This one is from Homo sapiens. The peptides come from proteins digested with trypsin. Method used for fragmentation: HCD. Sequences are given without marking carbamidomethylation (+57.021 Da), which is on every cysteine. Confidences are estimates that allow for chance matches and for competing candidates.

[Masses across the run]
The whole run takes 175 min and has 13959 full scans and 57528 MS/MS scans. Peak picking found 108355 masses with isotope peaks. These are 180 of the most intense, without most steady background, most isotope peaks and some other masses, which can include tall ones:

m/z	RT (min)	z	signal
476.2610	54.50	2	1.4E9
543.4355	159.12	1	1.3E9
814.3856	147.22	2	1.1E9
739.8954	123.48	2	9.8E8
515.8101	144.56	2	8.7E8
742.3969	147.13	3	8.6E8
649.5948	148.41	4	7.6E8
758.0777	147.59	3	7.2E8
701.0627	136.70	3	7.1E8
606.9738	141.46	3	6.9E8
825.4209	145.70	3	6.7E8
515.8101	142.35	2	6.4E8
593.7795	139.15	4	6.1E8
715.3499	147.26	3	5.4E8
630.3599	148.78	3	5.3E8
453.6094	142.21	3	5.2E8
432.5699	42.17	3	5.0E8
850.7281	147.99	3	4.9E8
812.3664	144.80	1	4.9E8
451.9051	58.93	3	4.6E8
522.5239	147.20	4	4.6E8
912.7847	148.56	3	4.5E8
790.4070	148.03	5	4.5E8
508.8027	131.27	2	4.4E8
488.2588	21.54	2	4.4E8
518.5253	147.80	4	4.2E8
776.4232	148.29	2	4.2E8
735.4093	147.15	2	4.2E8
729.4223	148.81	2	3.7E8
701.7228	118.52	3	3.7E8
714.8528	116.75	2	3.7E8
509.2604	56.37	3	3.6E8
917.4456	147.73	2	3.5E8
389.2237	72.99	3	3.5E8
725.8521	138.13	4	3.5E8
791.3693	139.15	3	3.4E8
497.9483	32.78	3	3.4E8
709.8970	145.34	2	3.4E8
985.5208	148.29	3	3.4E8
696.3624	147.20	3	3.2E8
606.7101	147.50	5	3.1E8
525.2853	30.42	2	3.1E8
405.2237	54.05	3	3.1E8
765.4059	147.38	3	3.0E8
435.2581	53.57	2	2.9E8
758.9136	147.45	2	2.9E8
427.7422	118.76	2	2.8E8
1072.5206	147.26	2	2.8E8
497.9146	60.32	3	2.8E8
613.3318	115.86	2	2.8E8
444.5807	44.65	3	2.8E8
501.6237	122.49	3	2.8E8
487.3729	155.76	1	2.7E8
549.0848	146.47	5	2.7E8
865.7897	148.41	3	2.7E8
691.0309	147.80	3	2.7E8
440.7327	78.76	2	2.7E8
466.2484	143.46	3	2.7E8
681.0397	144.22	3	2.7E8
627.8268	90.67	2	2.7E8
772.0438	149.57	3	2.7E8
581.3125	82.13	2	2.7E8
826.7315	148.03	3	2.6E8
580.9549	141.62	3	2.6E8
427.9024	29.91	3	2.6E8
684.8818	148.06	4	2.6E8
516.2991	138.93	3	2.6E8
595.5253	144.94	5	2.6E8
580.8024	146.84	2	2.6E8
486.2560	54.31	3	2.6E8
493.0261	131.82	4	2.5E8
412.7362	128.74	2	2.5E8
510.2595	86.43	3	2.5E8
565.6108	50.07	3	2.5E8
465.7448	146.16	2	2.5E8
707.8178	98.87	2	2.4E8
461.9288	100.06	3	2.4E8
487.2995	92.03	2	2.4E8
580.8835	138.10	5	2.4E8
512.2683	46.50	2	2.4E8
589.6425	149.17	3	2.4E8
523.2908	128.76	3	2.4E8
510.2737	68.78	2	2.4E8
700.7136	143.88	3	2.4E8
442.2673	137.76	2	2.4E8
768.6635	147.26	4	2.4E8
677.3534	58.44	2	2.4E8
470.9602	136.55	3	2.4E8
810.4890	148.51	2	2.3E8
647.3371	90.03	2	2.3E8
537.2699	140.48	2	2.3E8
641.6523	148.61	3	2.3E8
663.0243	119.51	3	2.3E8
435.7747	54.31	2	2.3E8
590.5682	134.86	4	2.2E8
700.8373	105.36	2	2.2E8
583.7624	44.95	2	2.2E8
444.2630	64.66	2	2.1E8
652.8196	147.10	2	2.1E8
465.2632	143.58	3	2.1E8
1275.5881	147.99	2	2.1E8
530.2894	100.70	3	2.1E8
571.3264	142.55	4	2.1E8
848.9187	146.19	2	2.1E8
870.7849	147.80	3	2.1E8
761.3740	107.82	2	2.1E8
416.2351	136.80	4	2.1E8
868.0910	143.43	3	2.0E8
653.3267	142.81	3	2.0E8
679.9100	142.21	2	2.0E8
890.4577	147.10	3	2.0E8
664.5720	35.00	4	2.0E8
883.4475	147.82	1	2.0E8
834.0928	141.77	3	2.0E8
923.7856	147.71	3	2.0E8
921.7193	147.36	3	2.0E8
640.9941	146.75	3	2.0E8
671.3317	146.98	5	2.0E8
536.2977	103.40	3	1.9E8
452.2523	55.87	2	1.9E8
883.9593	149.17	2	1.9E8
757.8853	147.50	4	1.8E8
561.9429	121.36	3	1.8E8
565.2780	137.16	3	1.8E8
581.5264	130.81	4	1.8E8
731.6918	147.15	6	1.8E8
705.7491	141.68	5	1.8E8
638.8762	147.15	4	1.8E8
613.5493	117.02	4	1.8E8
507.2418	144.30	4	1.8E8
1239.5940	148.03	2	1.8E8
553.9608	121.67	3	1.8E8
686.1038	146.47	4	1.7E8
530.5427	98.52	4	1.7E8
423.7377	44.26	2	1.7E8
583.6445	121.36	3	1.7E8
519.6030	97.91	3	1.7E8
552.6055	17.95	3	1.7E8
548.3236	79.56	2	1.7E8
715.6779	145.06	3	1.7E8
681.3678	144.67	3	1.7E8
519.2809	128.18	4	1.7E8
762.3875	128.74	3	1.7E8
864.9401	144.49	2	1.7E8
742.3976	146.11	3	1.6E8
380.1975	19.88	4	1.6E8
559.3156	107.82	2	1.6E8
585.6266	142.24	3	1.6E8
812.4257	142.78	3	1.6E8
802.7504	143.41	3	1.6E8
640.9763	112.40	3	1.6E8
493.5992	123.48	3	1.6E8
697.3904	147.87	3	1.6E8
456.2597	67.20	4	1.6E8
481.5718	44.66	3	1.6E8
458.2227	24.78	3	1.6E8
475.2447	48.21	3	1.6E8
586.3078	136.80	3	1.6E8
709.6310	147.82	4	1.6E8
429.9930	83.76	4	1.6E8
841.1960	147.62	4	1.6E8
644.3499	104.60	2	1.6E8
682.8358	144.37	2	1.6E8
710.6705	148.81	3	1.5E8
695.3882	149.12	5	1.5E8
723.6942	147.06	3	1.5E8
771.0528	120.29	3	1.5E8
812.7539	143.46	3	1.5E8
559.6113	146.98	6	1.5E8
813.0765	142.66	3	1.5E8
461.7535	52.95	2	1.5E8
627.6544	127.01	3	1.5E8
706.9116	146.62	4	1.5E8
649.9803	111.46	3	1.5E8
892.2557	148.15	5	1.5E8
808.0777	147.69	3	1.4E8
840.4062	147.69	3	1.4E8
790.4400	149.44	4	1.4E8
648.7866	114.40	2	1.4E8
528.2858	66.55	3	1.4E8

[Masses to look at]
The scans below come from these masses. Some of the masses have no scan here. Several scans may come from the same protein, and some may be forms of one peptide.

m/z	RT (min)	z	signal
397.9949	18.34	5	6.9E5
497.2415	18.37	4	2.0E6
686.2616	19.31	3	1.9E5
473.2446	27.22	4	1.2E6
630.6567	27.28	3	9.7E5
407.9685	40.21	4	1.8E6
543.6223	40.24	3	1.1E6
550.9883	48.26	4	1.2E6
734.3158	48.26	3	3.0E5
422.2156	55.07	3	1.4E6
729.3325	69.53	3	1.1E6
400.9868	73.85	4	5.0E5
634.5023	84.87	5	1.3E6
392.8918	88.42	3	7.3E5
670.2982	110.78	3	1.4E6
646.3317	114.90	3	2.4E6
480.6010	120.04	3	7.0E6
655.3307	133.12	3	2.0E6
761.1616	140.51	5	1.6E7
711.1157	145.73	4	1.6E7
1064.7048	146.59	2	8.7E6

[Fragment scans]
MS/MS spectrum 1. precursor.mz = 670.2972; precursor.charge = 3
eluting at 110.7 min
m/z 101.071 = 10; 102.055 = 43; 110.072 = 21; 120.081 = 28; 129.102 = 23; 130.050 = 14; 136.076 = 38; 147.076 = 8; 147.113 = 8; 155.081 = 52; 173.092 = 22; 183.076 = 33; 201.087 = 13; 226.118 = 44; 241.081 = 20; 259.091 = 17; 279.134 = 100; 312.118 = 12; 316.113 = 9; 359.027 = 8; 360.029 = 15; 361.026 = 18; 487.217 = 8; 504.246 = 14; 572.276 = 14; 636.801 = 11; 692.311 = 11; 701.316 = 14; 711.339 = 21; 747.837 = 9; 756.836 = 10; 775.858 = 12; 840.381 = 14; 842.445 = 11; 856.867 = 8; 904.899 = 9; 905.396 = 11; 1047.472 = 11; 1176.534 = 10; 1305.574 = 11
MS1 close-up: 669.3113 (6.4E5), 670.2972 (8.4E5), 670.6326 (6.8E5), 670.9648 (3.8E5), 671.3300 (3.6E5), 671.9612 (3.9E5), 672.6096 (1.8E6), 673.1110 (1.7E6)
Interpretation: EAEEEFWYRQHPQPY
Chance of being right: 0.90
Peak assignments: 279.134 [y2] | 226.118 [int PQ] | 102.055 [a1] | 136.076 [immonium Y] | 183.076 [b2-H2O] | 120.081 [immonium F] | 173.092 [a2] | 711.339 [y10++] | 110.072 [immonium H] | 241.081 [int EE-H2O] | 259.091 [int EE] | 840.381 [y12++] | 504.246 [y4] | 201.087 [b2] | 312.118 [b3-H2O] | 775.858 [y11++] | 905.396 [b14-H2O++] | 101.071 [immonium Q] | 904.899 [y13++] | 856.867 [b13-H2O++] | 487.217 [y4-NH3]

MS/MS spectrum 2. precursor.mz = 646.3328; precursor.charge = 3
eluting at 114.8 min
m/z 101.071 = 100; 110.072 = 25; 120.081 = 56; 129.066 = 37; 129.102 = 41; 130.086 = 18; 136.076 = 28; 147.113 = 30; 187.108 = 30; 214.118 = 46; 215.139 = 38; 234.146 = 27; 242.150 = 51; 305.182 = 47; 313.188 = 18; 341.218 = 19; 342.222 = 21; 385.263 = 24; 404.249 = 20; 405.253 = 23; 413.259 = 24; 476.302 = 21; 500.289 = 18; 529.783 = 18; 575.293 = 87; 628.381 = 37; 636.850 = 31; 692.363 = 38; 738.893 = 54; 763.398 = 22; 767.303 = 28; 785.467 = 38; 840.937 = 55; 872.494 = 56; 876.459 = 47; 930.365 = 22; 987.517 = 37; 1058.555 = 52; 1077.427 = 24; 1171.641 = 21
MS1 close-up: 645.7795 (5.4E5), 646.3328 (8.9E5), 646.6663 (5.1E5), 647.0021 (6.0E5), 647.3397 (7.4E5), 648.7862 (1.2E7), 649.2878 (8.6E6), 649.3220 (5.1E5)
Interpretation: GAQGFGFTIADSPTGQRVK
Chance of being right: 0.99
Peak assignments: 101.071 [a2] | 120.081 [immonium F] | 872.494 [y8] | 840.937 [y16++] | 738.893 [y14++] | 1058.555 [y10] | 129.102 [y1-H2O] | 785.467 [y7] | 215.139 [int TI] | 129.066 [b2] | 987.517 [y9] | 636.850 [y12++] | 147.113 [y1] | 1171.641 [y11] | 529.783 [y10++] | 130.086 [y1-NH3]

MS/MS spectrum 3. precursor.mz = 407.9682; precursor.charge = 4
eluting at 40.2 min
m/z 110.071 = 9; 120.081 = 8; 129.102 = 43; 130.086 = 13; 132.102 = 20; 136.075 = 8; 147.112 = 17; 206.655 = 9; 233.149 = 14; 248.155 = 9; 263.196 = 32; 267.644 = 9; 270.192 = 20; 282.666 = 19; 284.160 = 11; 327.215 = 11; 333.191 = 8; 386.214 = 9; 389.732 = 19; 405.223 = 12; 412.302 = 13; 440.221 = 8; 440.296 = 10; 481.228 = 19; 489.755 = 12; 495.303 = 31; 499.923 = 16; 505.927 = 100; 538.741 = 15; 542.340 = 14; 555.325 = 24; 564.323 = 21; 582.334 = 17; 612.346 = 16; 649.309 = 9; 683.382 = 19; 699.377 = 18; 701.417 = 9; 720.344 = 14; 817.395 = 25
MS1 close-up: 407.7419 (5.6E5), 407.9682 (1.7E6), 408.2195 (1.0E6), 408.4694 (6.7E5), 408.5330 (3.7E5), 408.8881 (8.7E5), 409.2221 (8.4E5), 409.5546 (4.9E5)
Interpretation: IGRIIDGSPADRCAK
Chance of being right: 0.99
Peak assignments: 505.927 [y14+++] | 129.102 [y1-H2O] | 817.395 [y7] | 481.228 [y9++] | 147.112 [y1] | 538.741 [y10++] | 720.344 [y6] | 130.086 [y1-NH3] | 412.302 [a4] | 327.215 [b3] | 440.296 [b4] | 649.309 [y5] | 267.644 [y4++] | 440.221 [int PADR]

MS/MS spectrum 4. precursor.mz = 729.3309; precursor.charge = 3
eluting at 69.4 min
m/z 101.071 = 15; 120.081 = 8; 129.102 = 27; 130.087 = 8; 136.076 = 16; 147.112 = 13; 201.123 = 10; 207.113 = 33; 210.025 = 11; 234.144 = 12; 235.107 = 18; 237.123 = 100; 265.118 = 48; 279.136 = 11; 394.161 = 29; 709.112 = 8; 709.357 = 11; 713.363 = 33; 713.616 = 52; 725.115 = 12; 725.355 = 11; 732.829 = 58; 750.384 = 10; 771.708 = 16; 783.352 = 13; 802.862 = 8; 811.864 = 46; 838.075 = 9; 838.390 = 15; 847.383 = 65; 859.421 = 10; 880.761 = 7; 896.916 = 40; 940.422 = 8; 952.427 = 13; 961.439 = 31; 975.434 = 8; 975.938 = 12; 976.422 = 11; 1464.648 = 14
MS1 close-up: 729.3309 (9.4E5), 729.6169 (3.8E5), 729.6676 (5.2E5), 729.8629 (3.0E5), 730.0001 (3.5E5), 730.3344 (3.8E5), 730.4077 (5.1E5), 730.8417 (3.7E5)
Interpretation: TYEVAGTPCCSARELQESK
Chance of being right: 0.90
Peak assignments: 237.123 [a2] | 847.383 [y15++] | 732.829 [y12++] | 265.118 [b2] | 811.864 [y14++] | 896.916 [y16++] | 961.439 [y17++] | 394.161 [b3] | 129.102 [y1-H2O] | 136.076 [immonium Y] | 101.071 [immonium Q] | 1464.648 [y12] | 952.427 [y17-H2O++] | 147.112 [y1] | 783.352 [y13++] | 234.144 [y2] | 130.087 [y1-NH3] | 802.862 [y14-H2O++]

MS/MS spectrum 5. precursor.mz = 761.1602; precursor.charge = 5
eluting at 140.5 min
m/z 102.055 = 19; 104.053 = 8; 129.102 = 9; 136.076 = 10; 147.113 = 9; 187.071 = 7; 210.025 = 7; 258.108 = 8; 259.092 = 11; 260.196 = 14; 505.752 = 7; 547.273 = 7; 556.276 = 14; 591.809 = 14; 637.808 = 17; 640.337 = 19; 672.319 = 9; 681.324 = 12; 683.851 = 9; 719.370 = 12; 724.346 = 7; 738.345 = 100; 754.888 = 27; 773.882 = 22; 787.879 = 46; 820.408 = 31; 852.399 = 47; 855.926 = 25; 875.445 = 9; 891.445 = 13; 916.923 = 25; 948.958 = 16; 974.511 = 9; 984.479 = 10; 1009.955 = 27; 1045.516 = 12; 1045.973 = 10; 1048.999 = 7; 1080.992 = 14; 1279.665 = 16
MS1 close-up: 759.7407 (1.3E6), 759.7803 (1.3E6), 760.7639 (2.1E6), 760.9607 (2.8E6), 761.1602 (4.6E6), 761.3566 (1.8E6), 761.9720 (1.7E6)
Interpretation: RSRCFGFVTYSNVEEADAAMAASPHAVDGNTVELK at M+2
Chance of being right: 0.99
Peak assignments: 738.345 [b12++] | 852.399 [b14++] | 787.879 [b13++] | 820.408 [y16++] | 754.888 [y15++] | 1009.955 [b17++] | 916.923 [b15++] | 855.926 [y17++] | 102.055 [immonium E] | 640.337 [y12++] | 637.808 [b10++] | 1279.665 [y12] | 948.958 [y19++] | 1080.992 [b19++] | 260.196 [y2] | 556.276 [b9++] | 591.809 [y11++] | 891.445 [y18++] | 681.324 [b11++] | 719.370 [y14++] | 259.092 [int EE] | 136.076 [immonium Y] | 984.479 [y20++] | 129.102 [y1-H2O] | 147.113 [y1] | 683.851 [y13++] | 974.511 [y9] | 672.319 [b11-H2O++] | 875.445 [y8] | 258.108 [int ADA] | 104.053 [immonium M] | 505.752 [b8++] | 1048.999 [y21++] | 187.071 [int AD] | 547.273 [y16+++]

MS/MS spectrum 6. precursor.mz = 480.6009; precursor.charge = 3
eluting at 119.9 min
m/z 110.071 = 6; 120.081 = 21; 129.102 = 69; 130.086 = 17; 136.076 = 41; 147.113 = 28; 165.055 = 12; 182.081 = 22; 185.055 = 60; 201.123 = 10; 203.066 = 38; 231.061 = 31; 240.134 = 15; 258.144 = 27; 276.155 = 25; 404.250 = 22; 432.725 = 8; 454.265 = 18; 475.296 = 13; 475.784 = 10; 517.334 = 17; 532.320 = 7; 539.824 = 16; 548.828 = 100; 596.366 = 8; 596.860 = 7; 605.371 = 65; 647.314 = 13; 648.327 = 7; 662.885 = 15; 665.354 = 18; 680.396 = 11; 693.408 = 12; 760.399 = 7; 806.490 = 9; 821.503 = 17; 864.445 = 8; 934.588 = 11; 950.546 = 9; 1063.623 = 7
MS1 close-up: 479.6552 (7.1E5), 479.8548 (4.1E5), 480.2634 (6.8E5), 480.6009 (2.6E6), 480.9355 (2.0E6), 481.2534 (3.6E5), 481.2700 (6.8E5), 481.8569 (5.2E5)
Interpretation: DDIFRIYIKEK
Chance of being right: 0.99
Peak assignments: 548.828 [y8++] | 129.102 [y1-H2O] | 605.371 [y9++] | 136.076 [immonium Y] | 203.066 [a2] | 231.061 [b2] | 147.113 [y1] | 258.144 [y2-H2O] | 276.155 [y2] | 404.250 [y3] | 120.081 [immonium F] | 130.086 [y1-NH3] | 517.334 [y4] | 539.824 [y8-H2O++] | 662.885 [y10++] | 647.314 [b5] | 475.296 [y7++] | 680.396 [y5] | 596.366 [y9-H2O++] | 596.860 [y9-NH3++] | 760.399 [b6]

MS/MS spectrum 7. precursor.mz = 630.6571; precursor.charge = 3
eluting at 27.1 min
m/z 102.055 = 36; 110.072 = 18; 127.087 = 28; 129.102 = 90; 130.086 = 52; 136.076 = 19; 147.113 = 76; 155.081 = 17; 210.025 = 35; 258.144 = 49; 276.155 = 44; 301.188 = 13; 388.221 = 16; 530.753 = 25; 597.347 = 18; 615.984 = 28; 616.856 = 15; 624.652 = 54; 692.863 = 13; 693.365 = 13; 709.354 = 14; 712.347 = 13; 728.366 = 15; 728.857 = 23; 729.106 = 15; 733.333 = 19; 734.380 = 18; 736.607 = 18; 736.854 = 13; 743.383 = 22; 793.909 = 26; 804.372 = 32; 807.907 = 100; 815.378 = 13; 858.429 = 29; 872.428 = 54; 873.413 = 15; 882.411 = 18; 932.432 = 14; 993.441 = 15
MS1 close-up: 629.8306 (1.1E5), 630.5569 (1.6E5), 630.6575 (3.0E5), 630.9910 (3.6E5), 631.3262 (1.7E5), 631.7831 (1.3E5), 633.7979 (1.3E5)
Interpretation: RSRLTPVSPESSSTEEK
Chance of being right: 0.90
Peak assignments: 807.907 [b15++] | 129.102 [y1-H2O] | 147.113 [y1] | 624.652 [prec-H2O+++] | 872.428 [b16++] | 130.086 [y1-NH3] | 258.144 [y2-H2O] | 276.155 [y2] | 102.055 [immonium E] | 858.429 [y16-H2O++] | 743.383 [b14++] | 597.347 [b5-NH3] | 734.380 [b14-H2O++] | 993.441 [y9] | 693.365 [b13++ M+1] | 692.863 [b13++] | 736.854 [y14-H2O++]

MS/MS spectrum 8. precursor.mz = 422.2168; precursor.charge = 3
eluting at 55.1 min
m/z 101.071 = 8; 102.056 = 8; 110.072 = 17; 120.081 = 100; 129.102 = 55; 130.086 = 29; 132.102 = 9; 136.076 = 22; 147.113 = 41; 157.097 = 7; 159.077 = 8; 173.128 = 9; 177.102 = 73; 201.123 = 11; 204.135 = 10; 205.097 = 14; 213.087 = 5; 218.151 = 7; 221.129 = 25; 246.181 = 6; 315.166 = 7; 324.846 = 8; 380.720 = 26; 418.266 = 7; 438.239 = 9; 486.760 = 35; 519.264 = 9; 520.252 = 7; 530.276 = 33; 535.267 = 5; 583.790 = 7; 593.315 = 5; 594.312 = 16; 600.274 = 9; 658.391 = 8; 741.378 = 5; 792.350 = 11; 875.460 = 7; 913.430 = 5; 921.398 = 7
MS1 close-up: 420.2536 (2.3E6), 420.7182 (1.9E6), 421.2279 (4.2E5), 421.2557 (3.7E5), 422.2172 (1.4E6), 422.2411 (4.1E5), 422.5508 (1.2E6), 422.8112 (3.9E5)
Interpretation: GFSPDARDLSAK at M+1
Chance of being right: 0.99
Peak assignments: 120.081 [immonium F] | 177.102 [a2] | 129.102 [y1-H2O] | 147.113 [y1] | 486.760 [y9++] | 530.276 [y10++] | 130.086 [y1-NH3] | 380.720 [y7++] | 205.097 [b2] | 201.123 [y2-NH3] | 159.077 [int SA] | 418.266 [y4] | 875.460 [y8] | 218.151 [y2] | 213.087 [int PD]

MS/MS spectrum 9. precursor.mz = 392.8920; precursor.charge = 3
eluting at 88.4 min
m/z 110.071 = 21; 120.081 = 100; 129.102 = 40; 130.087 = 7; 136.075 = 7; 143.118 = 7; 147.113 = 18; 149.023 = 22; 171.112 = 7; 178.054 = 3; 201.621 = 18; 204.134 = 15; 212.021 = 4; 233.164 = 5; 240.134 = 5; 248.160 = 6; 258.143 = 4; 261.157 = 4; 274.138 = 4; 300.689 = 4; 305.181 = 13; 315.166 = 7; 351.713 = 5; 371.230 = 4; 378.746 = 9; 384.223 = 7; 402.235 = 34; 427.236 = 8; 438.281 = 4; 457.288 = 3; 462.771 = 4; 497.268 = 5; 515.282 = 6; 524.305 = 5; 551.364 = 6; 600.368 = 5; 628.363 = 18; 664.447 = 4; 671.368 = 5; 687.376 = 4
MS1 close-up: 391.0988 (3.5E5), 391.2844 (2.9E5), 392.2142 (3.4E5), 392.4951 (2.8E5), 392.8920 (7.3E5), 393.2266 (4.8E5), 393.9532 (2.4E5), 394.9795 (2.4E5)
Interpretation: GSIKELFPTGK
Chance of being right: 0.99
Peak assignments: 120.081 [immonium F] | 129.102 [y1-H2O] | 402.235 [y4] | 201.621 [y4++] | 628.363 [b6] | 147.113 [y1] | 204.134 [y2] | 305.181 [y3] | 130.087 [y1-NH3] | 384.223 [y4-H2O] | 515.282 [b5] | 600.368 [a6] | 233.164 [int LF-CO] | 497.268 [b5-H2O] | 240.134 [b3-H2O] | 258.143 [b3] | 261.157 [int LF] | 371.230 [int IKE]

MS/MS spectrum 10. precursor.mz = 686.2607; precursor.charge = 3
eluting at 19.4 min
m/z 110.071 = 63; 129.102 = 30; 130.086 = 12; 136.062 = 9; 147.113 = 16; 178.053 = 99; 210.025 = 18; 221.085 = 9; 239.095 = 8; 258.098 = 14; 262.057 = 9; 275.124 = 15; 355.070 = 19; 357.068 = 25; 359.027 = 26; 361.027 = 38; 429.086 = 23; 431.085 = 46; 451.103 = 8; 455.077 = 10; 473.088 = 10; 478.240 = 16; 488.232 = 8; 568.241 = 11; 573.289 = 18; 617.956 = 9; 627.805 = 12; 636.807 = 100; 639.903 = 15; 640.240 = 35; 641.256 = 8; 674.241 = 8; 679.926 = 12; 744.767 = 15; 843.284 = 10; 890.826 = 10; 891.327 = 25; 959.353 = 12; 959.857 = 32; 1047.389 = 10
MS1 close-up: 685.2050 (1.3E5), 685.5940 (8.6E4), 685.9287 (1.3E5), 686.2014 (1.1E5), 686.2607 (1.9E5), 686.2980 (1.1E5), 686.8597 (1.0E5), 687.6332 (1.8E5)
Interpretation: HHCRACGEGFCDSCSSK at M+2
Chance of being right: 0.90
Peak assignments: 110.071 [immonium H] | 640.240 [y16+++ M+1] | 959.857 [y16++ M+1] | 129.102 [y1-H2O] | 891.327 [y15++ M+1] | 147.113 [y1] | 275.124 [b2] | 639.903 [y16+++] | 130.086 [y1-NH3] | 959.353 [y16++] | 679.926 [prec-NH3+++] | 568.241 [y5] | 890.826 [y15++] | 843.284 [y7] | 1047.389 [y9]

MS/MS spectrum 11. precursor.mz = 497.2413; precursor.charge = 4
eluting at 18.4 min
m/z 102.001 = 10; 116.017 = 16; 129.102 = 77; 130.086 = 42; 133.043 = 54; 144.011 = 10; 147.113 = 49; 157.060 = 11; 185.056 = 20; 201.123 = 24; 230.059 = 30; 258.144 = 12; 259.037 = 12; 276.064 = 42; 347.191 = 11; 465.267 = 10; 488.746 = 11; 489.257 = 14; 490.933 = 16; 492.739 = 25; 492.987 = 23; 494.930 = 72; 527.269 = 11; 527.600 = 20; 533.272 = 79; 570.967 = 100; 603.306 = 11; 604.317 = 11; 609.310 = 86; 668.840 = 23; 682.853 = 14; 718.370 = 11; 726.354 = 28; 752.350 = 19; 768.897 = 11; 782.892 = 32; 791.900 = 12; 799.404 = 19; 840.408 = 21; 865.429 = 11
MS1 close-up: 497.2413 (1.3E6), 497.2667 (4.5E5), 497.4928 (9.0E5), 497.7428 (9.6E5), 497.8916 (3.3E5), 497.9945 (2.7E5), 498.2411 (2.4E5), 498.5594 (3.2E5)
Interpretation: CDLDTQRQVTRHEAEK
Chance of being right: 0.90
Peak assignments: 570.967 [y14+++] | 609.310 [y15+++] | 533.272 [y13+++] | 129.102 [y1-H2O] | 494.930 [y12+++] | 133.043 [a1] | 147.113 [y1] | 130.086 [y1-NH3] | 276.064 [b2] | 492.739 [prec-H2O++++] | 201.123 [int VT] | 492.987 [prec-NH3++++] | 799.404 [y13++] | 682.853 [y11-NH3++] | 258.144 [y2-H2O] | 347.191 [y3]

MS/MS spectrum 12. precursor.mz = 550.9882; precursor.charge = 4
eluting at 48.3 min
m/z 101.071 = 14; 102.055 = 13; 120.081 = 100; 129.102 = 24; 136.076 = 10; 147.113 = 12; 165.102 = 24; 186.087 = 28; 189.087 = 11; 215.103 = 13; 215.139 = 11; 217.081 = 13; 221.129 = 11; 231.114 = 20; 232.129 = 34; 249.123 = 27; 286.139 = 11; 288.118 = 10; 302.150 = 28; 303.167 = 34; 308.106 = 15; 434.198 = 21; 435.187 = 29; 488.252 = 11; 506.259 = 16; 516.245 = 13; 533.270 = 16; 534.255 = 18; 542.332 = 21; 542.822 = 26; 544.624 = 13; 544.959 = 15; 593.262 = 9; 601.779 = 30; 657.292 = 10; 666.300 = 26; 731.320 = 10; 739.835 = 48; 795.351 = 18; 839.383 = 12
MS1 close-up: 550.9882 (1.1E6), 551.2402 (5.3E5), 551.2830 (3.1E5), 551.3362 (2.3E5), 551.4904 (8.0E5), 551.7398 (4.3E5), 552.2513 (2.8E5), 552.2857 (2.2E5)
Interpretation: FCSEAQFECQNHRCISK
Chance of being right: 0.90
Peak assignments: 120.081 [immonium F] | 739.835 [y11++] | 601.779 [y9++] | 666.300 [y10++] | 129.102 [y1-H2O] | 795.351 [y12-NH3++] | 308.106 [b2] | 101.071 [immonium Q] | 102.055 [immonium E] | 839.383 [y13++] | 147.113 [y1] | 288.118 [int SEA] | 657.292 [y10-H2O++] | 731.320 [y11-NH3++] | 593.262 [y9-NH3++]

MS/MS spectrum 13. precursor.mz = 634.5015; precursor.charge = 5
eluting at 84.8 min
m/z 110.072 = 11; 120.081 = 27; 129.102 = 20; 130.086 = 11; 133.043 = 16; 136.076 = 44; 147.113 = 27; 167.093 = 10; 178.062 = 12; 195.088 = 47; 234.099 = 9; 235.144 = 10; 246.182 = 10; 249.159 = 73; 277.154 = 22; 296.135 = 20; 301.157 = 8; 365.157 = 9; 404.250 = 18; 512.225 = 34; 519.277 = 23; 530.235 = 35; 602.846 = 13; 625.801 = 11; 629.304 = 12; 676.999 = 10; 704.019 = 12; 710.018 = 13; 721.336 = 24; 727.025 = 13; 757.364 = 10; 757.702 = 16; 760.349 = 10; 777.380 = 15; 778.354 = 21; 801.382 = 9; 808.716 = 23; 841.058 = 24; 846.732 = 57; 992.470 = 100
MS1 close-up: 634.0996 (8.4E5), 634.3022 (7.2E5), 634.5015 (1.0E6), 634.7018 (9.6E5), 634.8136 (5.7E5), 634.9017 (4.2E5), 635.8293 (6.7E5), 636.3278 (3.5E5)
Interpretation: GHTSFVNSCYPARRGPQLVCTGSDDGTVK at M+2
Chance of being right: 0.85
Peak assignments: 846.732 [y23+++] | 195.088 [b2] | 136.076 [immonium Y] | 530.235 [b5] | 512.225 [b5-H2O] | 120.081 [immonium F] | 147.113 [y1] | 721.336 [y7] | 519.277 [y5] | 808.716 [y22+++] | 778.354 [y8] | 129.102 [y1-H2O] | 296.135 [b3] | 404.250 [y4] | 133.043 [immonium C(cam)] | 710.018 [b19+++] | 629.304 [b6] | 130.086 [y1-NH3] | 110.072 [immonium H] | 167.093 [a2] | 676.999 [b18+++] | 246.182 [y2] | 760.349 [y8-H2O] | 365.157 [b4-H2O]

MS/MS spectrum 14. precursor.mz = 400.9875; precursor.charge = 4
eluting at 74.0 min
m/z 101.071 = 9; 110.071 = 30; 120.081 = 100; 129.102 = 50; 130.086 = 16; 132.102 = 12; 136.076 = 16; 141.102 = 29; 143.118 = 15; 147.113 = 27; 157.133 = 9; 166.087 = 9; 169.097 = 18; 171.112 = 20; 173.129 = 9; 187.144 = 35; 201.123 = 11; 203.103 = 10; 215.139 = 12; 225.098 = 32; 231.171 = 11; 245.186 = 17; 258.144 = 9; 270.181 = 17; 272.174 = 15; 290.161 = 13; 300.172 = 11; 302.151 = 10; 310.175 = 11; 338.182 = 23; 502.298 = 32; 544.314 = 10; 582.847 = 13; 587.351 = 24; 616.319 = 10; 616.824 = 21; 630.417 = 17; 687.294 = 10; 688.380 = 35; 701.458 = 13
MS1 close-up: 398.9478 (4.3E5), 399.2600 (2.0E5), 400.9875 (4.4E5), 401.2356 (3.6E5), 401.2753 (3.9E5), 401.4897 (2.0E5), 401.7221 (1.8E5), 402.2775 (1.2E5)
Interpretation: SHIVEAHVRAQLIK
Chance of being right: 0.80
Runners-up: SHLVEAHVRAQLLK (0.10)
These differ only by I and L, which have the same mass.
Peak assignments, taking the likeliest candidate: 129.102 [y1-H2O] | 187.144 [y3++] | 225.098 [b2] | 110.071 [immonium H] | 147.113 [y1] | 338.182 [b3] | 130.086 [y1-NH3] | 582.847 [y10++] | 101.071 [immonium Q]

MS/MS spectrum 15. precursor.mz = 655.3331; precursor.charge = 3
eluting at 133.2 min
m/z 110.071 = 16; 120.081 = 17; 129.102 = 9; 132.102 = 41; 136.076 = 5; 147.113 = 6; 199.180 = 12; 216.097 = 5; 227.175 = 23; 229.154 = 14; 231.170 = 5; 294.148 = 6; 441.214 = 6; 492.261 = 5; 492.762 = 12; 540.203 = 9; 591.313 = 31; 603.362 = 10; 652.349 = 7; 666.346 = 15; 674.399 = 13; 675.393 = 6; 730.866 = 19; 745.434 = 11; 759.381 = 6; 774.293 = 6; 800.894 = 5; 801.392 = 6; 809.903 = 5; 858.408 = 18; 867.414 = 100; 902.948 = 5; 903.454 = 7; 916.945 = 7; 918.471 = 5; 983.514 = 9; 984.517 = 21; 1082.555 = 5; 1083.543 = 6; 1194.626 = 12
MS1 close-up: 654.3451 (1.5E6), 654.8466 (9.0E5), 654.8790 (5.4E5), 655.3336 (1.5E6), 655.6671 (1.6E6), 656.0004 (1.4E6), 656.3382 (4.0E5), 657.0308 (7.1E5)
Interpretation: RIGYLAASQSFHEGTDVI
Chance of being right: 0.99
Peak assignments: 867.414 [b16++] | 132.102 [y1] | 730.866 [b13++] | 858.408 [b16-H2O++] | 120.081 [immonium F] | 110.071 [immonium H] | 666.346 [b12++] | 674.399 [b6] | 1194.626 [b11] | 745.434 [b7] | 603.362 [b5] | 916.945 [b17++] | 801.392 [b15-NH3++] | 759.381 [b14++] | 800.894 [b15-H2O++] | 809.903 [b15++] | 136.076 [immonium Y] | 216.097 [int SQ] | 231.170 [y2]

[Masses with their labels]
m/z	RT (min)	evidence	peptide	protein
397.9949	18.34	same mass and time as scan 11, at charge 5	CDLDTQRQVTRHEAEK	RAB39B
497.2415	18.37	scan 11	CDLDTQRQVTRHEAEK	RAB39B
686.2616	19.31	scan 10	HHCRACGEGFCDSCSSK at M+2	ZFYVE1
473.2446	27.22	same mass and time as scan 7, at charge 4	RSRLTPVSPESSSTEEK	SQSTM1
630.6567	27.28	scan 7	RSRLTPVSPESSSTEEK	SQSTM1
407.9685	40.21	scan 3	IGRIIDGSPADRCAK	MAGI2
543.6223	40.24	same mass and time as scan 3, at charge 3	IGRIIDGSPADRCAK	MAGI2
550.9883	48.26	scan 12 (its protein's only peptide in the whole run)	FCSEAQFECQNHRCISK	LRP1 (rests on one peptide)
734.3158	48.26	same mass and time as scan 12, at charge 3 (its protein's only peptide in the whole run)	FCSEAQFECQNHRCISK	LRP1 (rests on one peptide)
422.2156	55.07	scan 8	GFSPDARDLSAK at M+1	PVALB
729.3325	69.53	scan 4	TYEVAGTPCCSARELQESK	KCNJ4
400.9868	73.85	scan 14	SHIVEAHVRAQLIK (I or L uncertain)	KCNJ4 (or a close relative)
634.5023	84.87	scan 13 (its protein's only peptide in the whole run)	GHTSFVNSCYPARRGPQLVCTGSDDGTVK at M+2	SNRNP40 (rests on one peptide)
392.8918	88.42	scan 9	GSIKELFPTGK	VPS39
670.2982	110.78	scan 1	EAEEEFWYRQHPQPY	NDUFB9
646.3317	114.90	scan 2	GAQGFGFTIADSPTGQRVK	MAGI2
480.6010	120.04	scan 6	DDIFRIYIKEK	SQSTM1
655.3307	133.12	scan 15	RIGYLAASQSFHEGTDVI	AP3D1
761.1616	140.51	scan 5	RSRCFGFVTYSNVEEADAAMAASPHAVDGNTVELK at M+2	HNRNPA0
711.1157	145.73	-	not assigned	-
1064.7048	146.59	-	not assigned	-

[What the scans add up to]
- Scans 2 and 3: 2 peptides of Membrane-associated guanylate kinase, WW and PDZ domain-containing protein 2 (MAGI2, Q86UL8). These scans cover residues 611-629 and 954-968 of its 1455 residues.
- Scans 4 and 14: 2 peptides of Inward rectifier potassium channel 4 (KCNJ4, P48050). These scans cover residues 212-225 and 339-357 of its 445 residues. 1 of the peptides could also come from a close relative.
- Scans 6 and 7: 2 peptides of Sequestosome-1 (SQSTM1, Q13501). These scans cover residues 92-102 and 265-281 of its 440 residues.